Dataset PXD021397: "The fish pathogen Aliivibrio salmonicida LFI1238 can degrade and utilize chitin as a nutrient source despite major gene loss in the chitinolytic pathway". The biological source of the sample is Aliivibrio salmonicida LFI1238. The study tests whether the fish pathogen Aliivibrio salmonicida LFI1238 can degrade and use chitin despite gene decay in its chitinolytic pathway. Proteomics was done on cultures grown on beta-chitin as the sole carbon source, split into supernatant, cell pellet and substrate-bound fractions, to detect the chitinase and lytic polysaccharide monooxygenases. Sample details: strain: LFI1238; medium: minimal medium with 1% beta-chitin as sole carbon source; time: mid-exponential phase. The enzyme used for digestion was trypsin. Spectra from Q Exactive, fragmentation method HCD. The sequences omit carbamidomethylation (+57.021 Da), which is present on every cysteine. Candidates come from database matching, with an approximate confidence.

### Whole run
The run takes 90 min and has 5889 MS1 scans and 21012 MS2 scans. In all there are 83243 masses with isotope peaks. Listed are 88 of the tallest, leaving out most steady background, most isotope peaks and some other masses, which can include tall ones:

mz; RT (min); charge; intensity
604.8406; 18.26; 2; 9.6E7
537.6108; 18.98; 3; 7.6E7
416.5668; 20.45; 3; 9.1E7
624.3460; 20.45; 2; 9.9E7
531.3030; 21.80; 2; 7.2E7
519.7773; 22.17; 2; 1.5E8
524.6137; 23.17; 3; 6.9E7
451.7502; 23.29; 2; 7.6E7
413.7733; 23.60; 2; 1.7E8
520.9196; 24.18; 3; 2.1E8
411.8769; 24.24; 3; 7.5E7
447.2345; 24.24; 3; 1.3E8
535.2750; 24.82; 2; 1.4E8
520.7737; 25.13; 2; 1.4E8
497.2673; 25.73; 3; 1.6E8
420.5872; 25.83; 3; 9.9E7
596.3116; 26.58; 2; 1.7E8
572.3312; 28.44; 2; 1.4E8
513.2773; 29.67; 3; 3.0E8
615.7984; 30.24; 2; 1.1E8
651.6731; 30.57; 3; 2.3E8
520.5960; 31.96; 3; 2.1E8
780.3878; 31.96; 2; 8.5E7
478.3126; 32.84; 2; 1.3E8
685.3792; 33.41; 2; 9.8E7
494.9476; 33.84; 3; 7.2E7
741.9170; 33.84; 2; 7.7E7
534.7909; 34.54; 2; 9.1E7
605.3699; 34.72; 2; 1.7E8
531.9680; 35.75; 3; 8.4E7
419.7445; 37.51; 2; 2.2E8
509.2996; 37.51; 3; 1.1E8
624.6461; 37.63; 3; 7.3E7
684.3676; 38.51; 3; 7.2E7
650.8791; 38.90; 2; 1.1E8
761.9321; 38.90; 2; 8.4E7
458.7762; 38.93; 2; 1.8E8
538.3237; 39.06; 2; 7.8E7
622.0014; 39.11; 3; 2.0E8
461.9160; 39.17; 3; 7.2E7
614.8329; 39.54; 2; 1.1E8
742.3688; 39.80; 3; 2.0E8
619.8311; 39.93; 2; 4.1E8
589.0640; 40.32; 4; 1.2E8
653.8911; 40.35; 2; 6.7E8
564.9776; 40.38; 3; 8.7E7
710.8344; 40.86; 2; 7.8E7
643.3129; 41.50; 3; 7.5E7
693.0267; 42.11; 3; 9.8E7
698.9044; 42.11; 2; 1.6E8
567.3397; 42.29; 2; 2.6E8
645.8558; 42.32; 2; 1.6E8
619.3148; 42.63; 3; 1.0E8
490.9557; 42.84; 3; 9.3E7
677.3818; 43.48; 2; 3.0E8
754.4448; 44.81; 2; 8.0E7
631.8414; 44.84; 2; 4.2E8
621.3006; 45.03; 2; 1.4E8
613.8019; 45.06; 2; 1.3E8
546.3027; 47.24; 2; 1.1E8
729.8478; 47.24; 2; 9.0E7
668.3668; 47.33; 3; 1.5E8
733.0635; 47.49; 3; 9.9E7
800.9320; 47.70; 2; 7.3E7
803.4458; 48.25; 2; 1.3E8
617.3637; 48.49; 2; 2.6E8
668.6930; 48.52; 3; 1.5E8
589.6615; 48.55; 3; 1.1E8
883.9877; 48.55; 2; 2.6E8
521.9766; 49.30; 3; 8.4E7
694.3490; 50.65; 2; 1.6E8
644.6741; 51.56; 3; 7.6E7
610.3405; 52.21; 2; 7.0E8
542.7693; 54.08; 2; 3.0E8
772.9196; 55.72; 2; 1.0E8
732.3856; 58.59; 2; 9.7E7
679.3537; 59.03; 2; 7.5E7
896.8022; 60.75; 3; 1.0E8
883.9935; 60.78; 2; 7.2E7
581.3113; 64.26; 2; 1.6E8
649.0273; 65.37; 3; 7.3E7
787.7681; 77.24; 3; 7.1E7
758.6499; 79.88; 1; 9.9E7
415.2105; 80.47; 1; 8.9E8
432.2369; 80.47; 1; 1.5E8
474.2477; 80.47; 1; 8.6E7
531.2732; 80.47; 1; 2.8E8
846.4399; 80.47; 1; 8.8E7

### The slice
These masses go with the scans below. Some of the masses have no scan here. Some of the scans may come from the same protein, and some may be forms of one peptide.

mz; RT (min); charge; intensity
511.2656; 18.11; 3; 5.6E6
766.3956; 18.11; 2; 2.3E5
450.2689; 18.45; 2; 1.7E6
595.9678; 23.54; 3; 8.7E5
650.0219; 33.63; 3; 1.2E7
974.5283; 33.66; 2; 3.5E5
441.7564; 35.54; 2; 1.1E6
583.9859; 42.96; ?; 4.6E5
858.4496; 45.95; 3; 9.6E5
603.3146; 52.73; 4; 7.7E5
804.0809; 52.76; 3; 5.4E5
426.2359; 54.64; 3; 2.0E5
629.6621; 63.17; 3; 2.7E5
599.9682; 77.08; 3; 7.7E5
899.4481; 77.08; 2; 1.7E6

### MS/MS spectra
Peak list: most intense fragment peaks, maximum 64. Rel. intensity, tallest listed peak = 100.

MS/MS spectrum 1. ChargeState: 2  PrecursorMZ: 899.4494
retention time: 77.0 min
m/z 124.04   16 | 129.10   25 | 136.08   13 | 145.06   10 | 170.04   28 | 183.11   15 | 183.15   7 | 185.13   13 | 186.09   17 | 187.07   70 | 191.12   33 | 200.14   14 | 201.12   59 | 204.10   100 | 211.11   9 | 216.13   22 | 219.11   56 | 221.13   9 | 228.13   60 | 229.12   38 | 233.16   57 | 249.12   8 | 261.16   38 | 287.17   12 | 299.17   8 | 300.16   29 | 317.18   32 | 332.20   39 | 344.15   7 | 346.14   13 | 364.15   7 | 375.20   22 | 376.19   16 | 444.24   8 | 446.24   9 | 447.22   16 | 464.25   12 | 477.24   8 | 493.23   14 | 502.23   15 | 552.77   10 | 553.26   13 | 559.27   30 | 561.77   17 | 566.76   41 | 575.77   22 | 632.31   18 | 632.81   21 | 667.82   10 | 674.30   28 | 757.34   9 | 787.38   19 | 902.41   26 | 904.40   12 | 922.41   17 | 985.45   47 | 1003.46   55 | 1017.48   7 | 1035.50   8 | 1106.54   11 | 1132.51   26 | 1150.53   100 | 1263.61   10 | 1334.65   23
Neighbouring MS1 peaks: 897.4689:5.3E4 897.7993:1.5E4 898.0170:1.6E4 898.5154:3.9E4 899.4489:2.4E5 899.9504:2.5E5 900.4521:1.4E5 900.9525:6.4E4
Assignment: DISKDDIDTFIAFLNA
Match confidence: confident
Source protein: L-allo-threonine aldolase (gly, B6ERK3)
Fragment assignments: 1150.53 b10, 204.10 y2, 187.07 y2-NH3, 228.13 internal-LN, 201.12 a2, 233.16 internal-FI-CO, 219.11 internal-AF, 1003.46 b9, 985.45 b9-H2O, 566.76 b10-H2O++, 332.20 internal-FIA, 261.16 internal-FI, 229.12 b2, 191.12 internal-AF-CO, 317.18 y3, 559.27 b5, 300.16 y3-NH3, 674.30 b6, 902.41 b8, 1132.51 b10-H2O, 1334.65 b12, 216.13 internal-SK, 375.20 internal-FLN, 575.77 b10++, 632.81 b11++ isotope, 787.38 b7, 632.31 b11++, 186.09 y2-H2O, 447.22 y4-NH3, 502.23 b9++, 493.23 b9-H2O++, 200.14 internal-LN-CO, 185.13 internal-IA, 346.14 internal-DTF-H2O, 464.25 y4, 1263.61 b11, 667.82 b12++, 211.11 b2-H2O, 221.13 internal-TF-CO, 446.24 y4-H2O, 444.24 b4, 249.12 internal-TF, 299.17 y3-H2O, 477.24 internal-IDTF, 364.15 internal-DTF, 344.15 internal-DDI

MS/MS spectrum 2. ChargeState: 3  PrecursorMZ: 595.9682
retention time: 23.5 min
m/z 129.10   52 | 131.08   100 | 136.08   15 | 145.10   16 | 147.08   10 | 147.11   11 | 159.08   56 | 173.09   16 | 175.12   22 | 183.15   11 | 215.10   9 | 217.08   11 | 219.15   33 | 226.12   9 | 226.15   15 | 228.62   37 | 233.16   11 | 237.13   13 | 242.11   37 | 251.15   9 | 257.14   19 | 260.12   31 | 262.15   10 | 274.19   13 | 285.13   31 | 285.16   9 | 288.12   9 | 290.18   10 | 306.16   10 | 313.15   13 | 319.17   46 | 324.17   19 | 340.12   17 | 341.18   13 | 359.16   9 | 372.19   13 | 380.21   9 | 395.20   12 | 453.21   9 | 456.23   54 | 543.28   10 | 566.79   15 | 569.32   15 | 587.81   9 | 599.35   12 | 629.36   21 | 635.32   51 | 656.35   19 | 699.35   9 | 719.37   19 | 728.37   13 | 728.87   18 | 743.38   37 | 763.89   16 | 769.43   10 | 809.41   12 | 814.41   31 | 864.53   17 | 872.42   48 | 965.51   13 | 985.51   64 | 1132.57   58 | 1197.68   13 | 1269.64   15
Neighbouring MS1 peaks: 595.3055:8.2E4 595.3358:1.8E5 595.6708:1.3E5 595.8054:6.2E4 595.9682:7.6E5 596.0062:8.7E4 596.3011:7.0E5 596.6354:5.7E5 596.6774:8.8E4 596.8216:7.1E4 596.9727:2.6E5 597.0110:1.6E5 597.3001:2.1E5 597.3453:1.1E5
Assignment: SATASVHFLESSLHGSR
Match confidence: confident
Source protein: Oligopeptidase F (VSAL_I1729, B6EN04)
Fragment assignments: 131.08 a2, 985.51 y9, 1132.57 y10, 159.08 b2, 456.23 y4, 635.32 y11++, 872.42 y8, 319.17 y3, 743.38 y7, 242.11 b3-H2O, 228.62 y4++, 814.41 y15++, 285.13 internal-HF, 260.12 b3, 175.12 y1, 719.37 y13-H2O++, 656.35 y6, 324.17 internal-SVH, 257.14 internal-HF-CO, 728.87 y13++ isotope, 145.10 internal-AT-CO, 173.09 internal-AT, 763.89 y14++, 566.79 y10++, 569.32 y5, 1269.64 y11, 372.19 y7++, 728.37 y13++, 237.13 internal-VH, 313.15 b4-H2O, 395.20 internal-ASVH, 217.08 internal-ES, 306.16 internal-SVH-H2O, 543.28 y15+++, 262.15 y2, 251.15 internal-LH
Another precursor seems to contribute: SDHIFVPKPIHIGVTK, 3+, precursor 596.68. Ions: 147.11 y1, 340.12 b3, 453.21 b4, 699.35 b6, 864.53 y8

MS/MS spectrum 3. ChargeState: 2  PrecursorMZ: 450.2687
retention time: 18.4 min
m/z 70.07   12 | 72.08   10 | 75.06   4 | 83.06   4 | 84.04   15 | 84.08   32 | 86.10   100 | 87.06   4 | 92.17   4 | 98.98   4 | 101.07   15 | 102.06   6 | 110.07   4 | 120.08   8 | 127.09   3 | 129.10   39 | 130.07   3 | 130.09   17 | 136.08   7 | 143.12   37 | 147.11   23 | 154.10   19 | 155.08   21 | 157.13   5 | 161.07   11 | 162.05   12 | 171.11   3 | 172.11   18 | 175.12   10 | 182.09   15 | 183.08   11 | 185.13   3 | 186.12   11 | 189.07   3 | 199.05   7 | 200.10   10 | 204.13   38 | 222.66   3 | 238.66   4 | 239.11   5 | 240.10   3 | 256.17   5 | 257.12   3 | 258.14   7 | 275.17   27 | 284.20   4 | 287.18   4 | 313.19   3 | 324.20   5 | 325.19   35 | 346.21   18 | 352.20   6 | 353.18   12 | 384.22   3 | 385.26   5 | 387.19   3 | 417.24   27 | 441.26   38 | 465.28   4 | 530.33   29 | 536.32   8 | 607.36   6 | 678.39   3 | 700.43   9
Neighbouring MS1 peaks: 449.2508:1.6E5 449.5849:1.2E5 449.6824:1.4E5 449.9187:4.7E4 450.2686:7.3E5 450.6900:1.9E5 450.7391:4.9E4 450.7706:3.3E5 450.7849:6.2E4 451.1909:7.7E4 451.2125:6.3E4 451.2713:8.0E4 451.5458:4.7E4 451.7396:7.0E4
Assignment: QAGILAAAGK
Match confidence: confident
Source protein: L-allo-threonine aldolase (gly, B6ERK3)
Fragment assignments: 86.10 immonium L/I, 129.10 y1-H2O, 204.13 y2, 441.26 prec-H2O++, 143.12 internal-GI-CO, 84.08 immonium K-NH3, 530.33 y6, 417.24 y5, 275.17 y3, 147.11 y1, 346.21 y4, 172.11 a2, 130.09 y1-NH3, 182.09 b2-H2O, 84.04 immonium Q-NH3, 101.07 a1, 353.18 b4-NH3, 186.12 y2-H2O, 183.08 b2-NH3, 200.10 b2, 700.43 y8, 536.32 b6-H2O, 258.14 y3-NH3, 352.20 b4-H2O, 607.36 b7-H2O, 157.13 internal-LA-CO, 256.17 internal-LAA, 239.11 b3-H2O, 284.20 internal-GIL, 465.28 b5-H2O, 185.13 internal-LA, 257.12 b3, 171.11 internal-GI, 240.10 b3-NH3, 678.39 b8-H2O

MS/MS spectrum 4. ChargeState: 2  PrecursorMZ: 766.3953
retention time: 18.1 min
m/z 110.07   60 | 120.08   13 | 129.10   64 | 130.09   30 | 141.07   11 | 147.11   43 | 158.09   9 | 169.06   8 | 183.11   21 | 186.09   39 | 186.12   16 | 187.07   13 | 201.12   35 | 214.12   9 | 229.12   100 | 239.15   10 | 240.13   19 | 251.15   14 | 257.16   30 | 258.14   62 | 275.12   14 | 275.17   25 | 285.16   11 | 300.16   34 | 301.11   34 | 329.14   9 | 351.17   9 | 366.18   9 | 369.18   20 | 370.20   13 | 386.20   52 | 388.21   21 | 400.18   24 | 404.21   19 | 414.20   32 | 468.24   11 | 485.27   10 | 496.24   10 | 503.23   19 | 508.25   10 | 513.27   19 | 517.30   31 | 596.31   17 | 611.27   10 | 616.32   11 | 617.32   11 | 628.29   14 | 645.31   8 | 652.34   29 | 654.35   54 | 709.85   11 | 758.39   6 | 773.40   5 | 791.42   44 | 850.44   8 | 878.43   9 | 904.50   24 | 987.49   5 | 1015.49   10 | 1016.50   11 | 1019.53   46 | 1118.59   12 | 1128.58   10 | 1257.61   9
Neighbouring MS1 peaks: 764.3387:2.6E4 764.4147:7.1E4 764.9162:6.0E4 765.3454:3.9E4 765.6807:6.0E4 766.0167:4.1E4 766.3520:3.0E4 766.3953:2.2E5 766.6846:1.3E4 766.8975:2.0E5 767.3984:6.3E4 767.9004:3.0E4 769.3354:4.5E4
Assignment: LDANVDIHHIEQK
Match confidence: confident
Source protein: L-allo-threonine aldolase (gly, B6ERK3)
Fragment assignments: 229.12 b2, 129.10 y1-H2O, 258.14 y2-NH3, 110.07 immonium H, 654.35 y5, 386.20 y3-H2O, 1019.53 y8, 791.42 y6, 147.11 y1, 186.09 internal-AN, 201.12 a2, 301.11 internal-DAN, 300.16 b3, 414.20 b4, 517.30 y4, 257.16 y2-H2O, 130.09 y1-NH3, 652.34 y11++, 275.17 y2, 904.50 y7, 400.18 internal-DANV, 388.21 internal-IHH, 503.23 internal-DIHH, 404.21 y3, 513.27 b5, 186.12 internal-NV-CO, 628.29 b6, 275.12 internal-HH, 251.15 internal-IH, 187.07 internal-DA, 1118.59 y9, 709.85 y12++, 1016.50 b9 isotope, 285.16 internal-ANV, 1015.49 b9, 496.24 b5-NH3, 508.25 b9++, 611.27 b6-NH3, 485.27 a5, 1128.58 b10, 366.18 internal-DIH, 1257.61 b11, 878.43 b8, 214.12 internal-NV, 158.09 internal-AN-CO, 329.14 internal-NVD, 850.44 a8, 773.40 y6-H2O

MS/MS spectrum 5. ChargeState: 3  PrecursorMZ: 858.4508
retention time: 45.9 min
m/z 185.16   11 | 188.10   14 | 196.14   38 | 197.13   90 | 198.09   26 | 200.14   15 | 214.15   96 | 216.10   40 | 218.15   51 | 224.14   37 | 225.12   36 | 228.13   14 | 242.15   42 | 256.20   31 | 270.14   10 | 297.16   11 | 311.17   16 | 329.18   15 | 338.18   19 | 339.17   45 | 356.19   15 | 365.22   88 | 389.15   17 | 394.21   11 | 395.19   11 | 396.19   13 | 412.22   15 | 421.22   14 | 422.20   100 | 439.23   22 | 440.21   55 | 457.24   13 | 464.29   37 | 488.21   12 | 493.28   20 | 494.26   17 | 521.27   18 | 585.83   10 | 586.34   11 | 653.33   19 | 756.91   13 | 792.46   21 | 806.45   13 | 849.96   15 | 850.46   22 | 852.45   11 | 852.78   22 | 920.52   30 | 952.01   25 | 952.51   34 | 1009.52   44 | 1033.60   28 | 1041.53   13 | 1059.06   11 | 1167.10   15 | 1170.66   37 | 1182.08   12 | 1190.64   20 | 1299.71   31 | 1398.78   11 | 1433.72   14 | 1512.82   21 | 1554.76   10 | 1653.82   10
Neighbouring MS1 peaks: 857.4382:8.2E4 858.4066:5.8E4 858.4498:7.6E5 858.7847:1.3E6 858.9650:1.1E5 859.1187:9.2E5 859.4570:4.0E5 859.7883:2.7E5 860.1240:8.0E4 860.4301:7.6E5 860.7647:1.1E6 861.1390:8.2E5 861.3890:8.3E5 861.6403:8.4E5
Assignment: QLNTVDGFSVNVEHIQTNIVFAK
Match confidence: confident
Source protein: L-allo-threonine aldolase (gly, B6ERK3)
Fragment assignments: 214.15 a2, 365.22 y3, 440.21 b4-NH3, 218.15 y2, 339.17 b3-NH3, 1009.52 y18++, 242.15 b2, 216.10 internal-NT, 464.29 y4, 224.14 b2-H2O, 1170.66 y10, 225.12 b2-NH3, 952.51 y17++ isotope, 1299.71 y11, 920.52 y8, 1033.60 y9, 198.09 internal-NT-H2O, 952.01 y17++, 439.23 b4-H2O, 852.78 prec-NH3+++, 850.46 y15++ isotope, 1512.82 y13, 792.46 y7, 338.18 b3-H2O, 653.33 b6-H2O, 311.17 internal-LNT-H2O, 200.14 y2-H2O, 356.19 b3, 849.96 y15++, 329.18 internal-LNT, 228.13 internal-LN, 188.10 internal-NT-CO, 457.24 b4, 756.91 y13++, 806.45 y14++, 852.45 prec-H2O+++, 1398.78 y12, 1059.06 y19++, 586.34 y10++ isotope, 585.83 y10++, 1653.82 b15

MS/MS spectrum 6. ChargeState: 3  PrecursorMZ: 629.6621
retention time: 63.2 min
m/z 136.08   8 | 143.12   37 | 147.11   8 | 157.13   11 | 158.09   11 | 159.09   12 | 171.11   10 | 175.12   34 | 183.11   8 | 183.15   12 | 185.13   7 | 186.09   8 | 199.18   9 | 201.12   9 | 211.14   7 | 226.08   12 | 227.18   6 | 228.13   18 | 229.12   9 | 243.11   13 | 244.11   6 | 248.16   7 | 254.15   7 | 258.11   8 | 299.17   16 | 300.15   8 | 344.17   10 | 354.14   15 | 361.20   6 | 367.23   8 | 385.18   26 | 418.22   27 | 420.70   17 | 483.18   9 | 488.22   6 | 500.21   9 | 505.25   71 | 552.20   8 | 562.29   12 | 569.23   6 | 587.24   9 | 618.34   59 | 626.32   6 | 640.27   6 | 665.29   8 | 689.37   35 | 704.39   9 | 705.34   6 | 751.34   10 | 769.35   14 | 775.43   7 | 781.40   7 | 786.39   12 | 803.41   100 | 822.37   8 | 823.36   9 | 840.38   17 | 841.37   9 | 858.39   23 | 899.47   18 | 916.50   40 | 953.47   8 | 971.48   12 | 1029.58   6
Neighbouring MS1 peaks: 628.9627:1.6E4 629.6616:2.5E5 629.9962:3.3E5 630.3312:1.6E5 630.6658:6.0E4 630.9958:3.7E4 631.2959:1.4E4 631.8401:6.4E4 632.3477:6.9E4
Assignment: QNQESLSAILNALSGWR
Match confidence: confident
Source protein: Oligopeptidase F (VSAL_I1729, B6EN04)
Fragment assignments: 803.41 y7, 505.25 y4, 618.34 y5, 916.50 y8, 689.37 y6, 175.12 y1, 418.22 y3, 858.39 b8, 228.13 internal-LN, 899.47 y8-NH3, 840.38 b8-H2O, 299.17 internal-LNA, 354.14 b3-NH3, 769.35 b7-H2O, 243.11 b2, 786.39 y7-NH3, 226.08 b2-NH3, 159.09 immonium W, 971.48 b9, 158.09 y1-NH3, 157.13 internal-AI-CO, 344.17 y2-NH3, 841.37 b8-NH3, 483.18 b4-NH3, 500.21 b4, 201.12 internal-SL, 199.18 internal-IL-CO, 587.24 b5, 258.11 internal-QE, 186.09 internal-NA, 183.11 internal-SL-H2O, 953.47 b9-H2O, 185.13 internal-AI, 1029.58 y9, 227.18 internal-IL, 488.22 y4-NH3, 569.23 b5-H2O, 361.20 y2, 244.11 internal-GW

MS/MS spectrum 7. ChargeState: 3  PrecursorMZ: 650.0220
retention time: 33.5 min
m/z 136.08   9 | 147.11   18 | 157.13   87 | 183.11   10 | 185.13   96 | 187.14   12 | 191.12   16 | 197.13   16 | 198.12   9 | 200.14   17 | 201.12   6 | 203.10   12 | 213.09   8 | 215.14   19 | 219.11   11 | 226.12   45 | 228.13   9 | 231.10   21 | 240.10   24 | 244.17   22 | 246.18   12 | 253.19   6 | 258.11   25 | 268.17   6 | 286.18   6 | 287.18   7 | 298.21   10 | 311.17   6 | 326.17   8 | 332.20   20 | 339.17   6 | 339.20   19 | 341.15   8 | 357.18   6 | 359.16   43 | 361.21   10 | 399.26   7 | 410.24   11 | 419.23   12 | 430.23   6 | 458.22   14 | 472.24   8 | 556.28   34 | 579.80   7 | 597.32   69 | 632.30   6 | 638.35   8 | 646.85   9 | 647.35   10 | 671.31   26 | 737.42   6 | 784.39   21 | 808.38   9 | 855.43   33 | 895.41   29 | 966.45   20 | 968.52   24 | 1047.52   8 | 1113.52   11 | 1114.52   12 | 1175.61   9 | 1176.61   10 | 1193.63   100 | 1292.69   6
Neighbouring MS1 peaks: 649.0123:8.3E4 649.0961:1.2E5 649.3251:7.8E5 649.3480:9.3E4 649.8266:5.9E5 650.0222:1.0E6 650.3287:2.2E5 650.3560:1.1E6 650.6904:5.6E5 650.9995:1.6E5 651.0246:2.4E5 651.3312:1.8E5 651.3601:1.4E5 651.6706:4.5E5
Assignment: LALTEQVPQLAIDHSNAK
Match confidence: confident
Source protein: L-allo-threonine aldolase (gly, B6ERK3)
Fragment assignments: 1193.63 y11, 185.13 b2, 157.13 a2, 597.32 y11++, 226.12 internal-PQ, 359.16 internal-TEQ, 556.28 y5, 855.43 y8, 671.31 y6, 258.11 internal-EQ, 968.52 y9, 240.10 internal-EQ-H2O, 231.10 internal-TE, 784.39 y7, 332.20 y3, 339.20 internal-PQL, 215.14 internal-LT, 147.11 y1, 200.14 y2-H2O, 197.13 internal-VP, 458.22 internal-TEQV, 419.23 y4, 203.10 internal-TE-CO, 187.14 internal-LT-CO, 410.24 internal-PQLA, 1176.61 y11-H2O isotope, 298.21 b3, 647.35 y12++ isotope, 646.85 y12++, 228.13 internal-QV, 198.12 internal-PQ-CO, 1175.61 y11-H2O, 638.35 b6-H2O, 341.15 internal-TEQ-H2O, 472.24 internal-LTEQ, 213.09 internal-TE-H2O, 399.26 b4, 1292.69 y12, 286.18 internal-ALT, 339.17 internal-EQV-H2O, 268.17 internal-ALT-H2O, 737.42 b7-H2O, 357.18 internal-EQV, 201.12 y2-NH3
Another precursor seems to contribute: ALFASGNFEDVK, 2+, precursor 649.33. Ions: 246.18 y2, 361.21 y3, 808.38 y7, 895.41 y8, 966.45 y9, 1113.52 y10

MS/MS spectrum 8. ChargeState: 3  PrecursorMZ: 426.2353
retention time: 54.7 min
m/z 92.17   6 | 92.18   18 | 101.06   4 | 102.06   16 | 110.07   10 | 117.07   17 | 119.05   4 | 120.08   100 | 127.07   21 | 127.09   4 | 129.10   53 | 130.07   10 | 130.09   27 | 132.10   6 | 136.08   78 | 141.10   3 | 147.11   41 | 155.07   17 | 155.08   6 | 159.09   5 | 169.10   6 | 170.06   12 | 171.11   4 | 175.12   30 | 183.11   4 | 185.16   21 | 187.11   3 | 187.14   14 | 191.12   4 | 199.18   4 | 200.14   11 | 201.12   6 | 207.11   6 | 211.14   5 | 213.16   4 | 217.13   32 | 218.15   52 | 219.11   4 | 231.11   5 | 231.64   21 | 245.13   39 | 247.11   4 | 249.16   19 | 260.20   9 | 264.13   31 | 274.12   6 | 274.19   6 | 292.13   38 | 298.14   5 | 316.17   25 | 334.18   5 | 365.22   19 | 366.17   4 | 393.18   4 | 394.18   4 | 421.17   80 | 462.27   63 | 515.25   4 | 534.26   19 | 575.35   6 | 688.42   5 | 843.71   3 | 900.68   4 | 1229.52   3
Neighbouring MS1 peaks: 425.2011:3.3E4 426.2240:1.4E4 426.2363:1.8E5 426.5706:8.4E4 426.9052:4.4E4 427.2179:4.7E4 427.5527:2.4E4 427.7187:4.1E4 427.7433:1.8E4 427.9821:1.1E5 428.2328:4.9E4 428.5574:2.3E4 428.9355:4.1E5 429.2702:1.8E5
Assignment: unassigned

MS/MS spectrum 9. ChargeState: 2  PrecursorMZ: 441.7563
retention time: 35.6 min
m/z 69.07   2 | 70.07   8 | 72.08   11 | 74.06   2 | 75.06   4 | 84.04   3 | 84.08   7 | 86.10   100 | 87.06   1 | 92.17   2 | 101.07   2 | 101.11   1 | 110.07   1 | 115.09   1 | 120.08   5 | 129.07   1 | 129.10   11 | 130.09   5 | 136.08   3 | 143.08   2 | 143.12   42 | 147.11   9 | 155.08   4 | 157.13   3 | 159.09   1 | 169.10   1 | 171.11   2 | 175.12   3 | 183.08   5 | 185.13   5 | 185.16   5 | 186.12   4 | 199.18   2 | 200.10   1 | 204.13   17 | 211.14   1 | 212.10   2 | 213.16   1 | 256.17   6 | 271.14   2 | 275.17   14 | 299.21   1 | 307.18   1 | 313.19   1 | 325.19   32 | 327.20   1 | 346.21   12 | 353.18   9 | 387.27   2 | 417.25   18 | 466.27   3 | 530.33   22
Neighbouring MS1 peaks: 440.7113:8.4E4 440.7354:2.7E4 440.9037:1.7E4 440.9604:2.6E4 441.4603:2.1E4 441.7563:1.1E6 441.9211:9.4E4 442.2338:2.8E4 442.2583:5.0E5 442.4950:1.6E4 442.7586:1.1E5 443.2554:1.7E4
Compared with scan 3, the neutral mass is about 17.02 Da lighter. Recurring here: that scan's y1, y2, y3, y4, y5 and y6. Shifted by that mass: scan 3's b2 to 183.08.
Assignment: (pyro)-QAGILAAAGK
Match confidence: confident
Source protein: L-allo-threonine aldolase (gly, B6ERK3)
Fragment assignments: 86.10 immonium L/I, 143.12 internal-GI-CO, 325.19 a4, 530.33 y6, 417.25 y5, 204.13 y2, 275.17 y3, 346.21 y4, 129.10 y1-H2O, 353.18 b4, 147.11 y1, 84.08 immonium K-NH3, 256.17 internal-LAA, 183.08 b2, 130.09 y1-NH3, 185.13 internal-LA, 186.12 y2-H2O, 155.08 a2, 466.27 b5, 84.04 a1, 157.13 internal-LA-CO, 171.11 internal-GI, 212.10 a3, 143.08 internal-AA, 101.07 immonium Q, 271.14 internal-AAAG, 327.20 internal-LAAA, 101.11 immonium K, 129.07 internal-AG, 115.09 internal-AA-CO, 200.10 internal-AAG

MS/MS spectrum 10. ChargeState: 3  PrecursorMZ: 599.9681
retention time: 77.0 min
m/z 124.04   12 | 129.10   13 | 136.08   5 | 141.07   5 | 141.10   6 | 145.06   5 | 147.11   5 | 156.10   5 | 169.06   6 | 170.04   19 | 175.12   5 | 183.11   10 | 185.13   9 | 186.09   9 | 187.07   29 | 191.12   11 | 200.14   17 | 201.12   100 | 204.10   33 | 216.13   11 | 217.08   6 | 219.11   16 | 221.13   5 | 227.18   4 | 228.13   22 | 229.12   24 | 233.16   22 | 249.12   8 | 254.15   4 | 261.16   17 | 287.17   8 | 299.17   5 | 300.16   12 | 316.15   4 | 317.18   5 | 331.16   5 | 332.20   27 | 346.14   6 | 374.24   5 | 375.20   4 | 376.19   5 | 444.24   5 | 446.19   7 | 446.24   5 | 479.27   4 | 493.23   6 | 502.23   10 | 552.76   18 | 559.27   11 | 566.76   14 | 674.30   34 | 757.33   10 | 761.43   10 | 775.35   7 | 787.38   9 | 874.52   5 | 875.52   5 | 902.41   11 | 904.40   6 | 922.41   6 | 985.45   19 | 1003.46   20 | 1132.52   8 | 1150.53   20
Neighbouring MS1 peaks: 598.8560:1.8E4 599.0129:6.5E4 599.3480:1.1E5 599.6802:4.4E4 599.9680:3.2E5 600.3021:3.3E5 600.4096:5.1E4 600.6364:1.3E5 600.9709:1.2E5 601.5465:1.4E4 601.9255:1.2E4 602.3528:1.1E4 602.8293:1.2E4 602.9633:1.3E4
Same neutral mass as scan 1, at another charge and at about the same time. The peaks in common include that scan's b6, b7, b8, b9, b9++, b10, y2 and y3.
Assignment: DISKDDIDTFIAFLNA
Match confidence: confident
Source protein: L-allo-threonine aldolase (gly, B6ERK3)
Fragment assignments: 201.12 a2, 674.30 b6, 204.10 y2, 187.07 y2-NH3, 332.20 internal-FIA, 229.12 b2, 228.13 internal-LN, 233.16 internal-FI-CO, 1003.46 b9, 1150.53 b10, 985.45 b9-H2O, 261.16 internal-FI, 200.14 internal-LN-CO, 219.11 internal-AF, 566.76 b10-H2O++, 300.16 y3-NH3, 191.12 internal-AF-CO, 902.41 b8, 216.13 internal-SK, 559.27 b5, 502.23 b9++, 787.38 b7, 185.13 internal-IA, 186.09 y2-H2O, 249.12 internal-TF, 1132.52 b10-H2O, 446.19 internal-SKDD, 217.08 internal-DT, 493.23 b9-H2O++, 221.13 internal-TF-CO, 317.18 y3, 299.17 y3-H2O, 446.24 y4-H2O, 331.16 internal-SKD, 444.24 b4, 479.27 internal-FIAF, 375.20 internal-FLN, 316.15 b3

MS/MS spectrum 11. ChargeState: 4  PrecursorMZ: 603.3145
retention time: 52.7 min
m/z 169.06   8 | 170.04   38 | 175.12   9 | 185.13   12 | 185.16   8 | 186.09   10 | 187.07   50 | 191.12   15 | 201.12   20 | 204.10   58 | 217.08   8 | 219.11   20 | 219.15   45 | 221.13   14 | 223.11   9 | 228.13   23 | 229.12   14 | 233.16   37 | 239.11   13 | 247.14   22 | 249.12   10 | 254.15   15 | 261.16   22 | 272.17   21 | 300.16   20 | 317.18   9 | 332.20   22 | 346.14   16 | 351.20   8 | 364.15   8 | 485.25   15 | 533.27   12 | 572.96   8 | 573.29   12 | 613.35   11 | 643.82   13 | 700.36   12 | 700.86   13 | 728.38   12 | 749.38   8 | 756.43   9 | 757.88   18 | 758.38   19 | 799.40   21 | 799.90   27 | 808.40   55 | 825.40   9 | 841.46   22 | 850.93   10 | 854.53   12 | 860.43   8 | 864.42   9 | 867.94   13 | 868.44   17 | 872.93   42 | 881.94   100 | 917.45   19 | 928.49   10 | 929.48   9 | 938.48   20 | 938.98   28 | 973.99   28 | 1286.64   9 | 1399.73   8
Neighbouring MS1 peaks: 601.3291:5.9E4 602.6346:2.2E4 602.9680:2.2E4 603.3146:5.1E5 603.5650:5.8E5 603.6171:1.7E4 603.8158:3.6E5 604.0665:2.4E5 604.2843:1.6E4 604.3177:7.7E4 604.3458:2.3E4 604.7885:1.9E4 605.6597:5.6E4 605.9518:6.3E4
Relative to scan 1, the neutral mass is about 612.34 Da heavier. The peaks in common include scan 1's y2 and y3. Moved by the same mass, divided by the ion's charge: that scan's b2 to 841.46 (b7 here), b6 to 1286.64 (b11 here), b7 to 1399.73 (b12 here), b9++ to 808.40 (b14++ here), b10++ to 881.94 (b15++ here).
Assignment: FVTHKDISKDDIDTFIAFLNA
Match confidence: confident
Source protein: L-allo-threonine aldolase (gly, B6ERK3)
Fragment assignments: 881.94 b15++, 204.10 y2, 808.40 b14++, 187.07 y2-NH3, 219.15 a2, 872.93 b15-H2O++, 233.16 internal-FI-CO, 938.98 b16++ isotope, 973.99 b17++, 799.90 b14-H2O++ isotope, 228.13 internal-LN, 332.20 internal-FIA, 841.46 b7, 247.14 b2, 261.16 internal-FI, 799.40 b14-H2O++, 300.16 y3-NH3, 201.12 internal-VT, 938.48 b16++, 219.11 internal-AF, 758.38 b13++ isotope, 757.88 b13++, 346.14 internal-DTF-H2O, 191.12 internal-AF-CO, 485.25 b4, 229.12 internal-DI, 221.13 internal-TF-CO, 643.82 b11++, 700.86 b12++ isotope, 239.11 internal-TH, 700.36 b12++, 185.13 internal-IA, 728.38 b6, 613.35 b5, 186.09 y2-H2O, 928.49 b8, 249.12 internal-TF, 929.48 b16-H2O++, 1286.64 b11, 317.18 y3, 1399.73 b12, 217.08 internal-DT, 364.15 internal-DTF

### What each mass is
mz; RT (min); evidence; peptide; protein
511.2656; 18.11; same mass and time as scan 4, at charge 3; LDANVDIHHIEQK; gly
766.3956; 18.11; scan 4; LDANVDIHHIEQK; gly
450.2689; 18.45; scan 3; QAGILAAAGK; gly
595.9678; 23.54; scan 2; SATASVHFLESSLHGSR; Oligopeptidase F (B6EN04)
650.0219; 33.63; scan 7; LALTEQVPQLAIDHSNAK; gly
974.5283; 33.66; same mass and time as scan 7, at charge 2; LALTEQVPQLAIDHSNAK; gly
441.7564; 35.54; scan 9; (pyro)-QAGILAAAGK; gly
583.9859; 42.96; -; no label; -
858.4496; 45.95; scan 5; QLNTVDGFSVNVEHIQTNIVFAK; gly
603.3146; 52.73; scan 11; FVTHKDISKDDIDTFIAFLNA; gly
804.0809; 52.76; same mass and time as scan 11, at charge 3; FVTHKDISKDDIDTFIAFLNA; gly
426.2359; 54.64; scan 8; no label; -
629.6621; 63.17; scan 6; QNQESLSAILNALSGWR; Oligopeptidase F (B6EN04)
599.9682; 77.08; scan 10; DISKDDIDTFIAFLNA; gly
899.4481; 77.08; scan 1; DISKDDIDTFIAFLNA; gly

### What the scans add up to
- Scans 1, 3, 4, 5, 7, 9, 10 and 11: 6 peptides of L-allo-threonine aldolase (gly, B6ERK3). These scans cover residues 263-290, 295-330 and 346-366 of its 366 residues.
- Scans 2 and 6: 2 peptides of Oligopeptidase F (VSAL_I1729, B6EN04). These scans cover residues 215-231 and 239-255 of its 593 residues.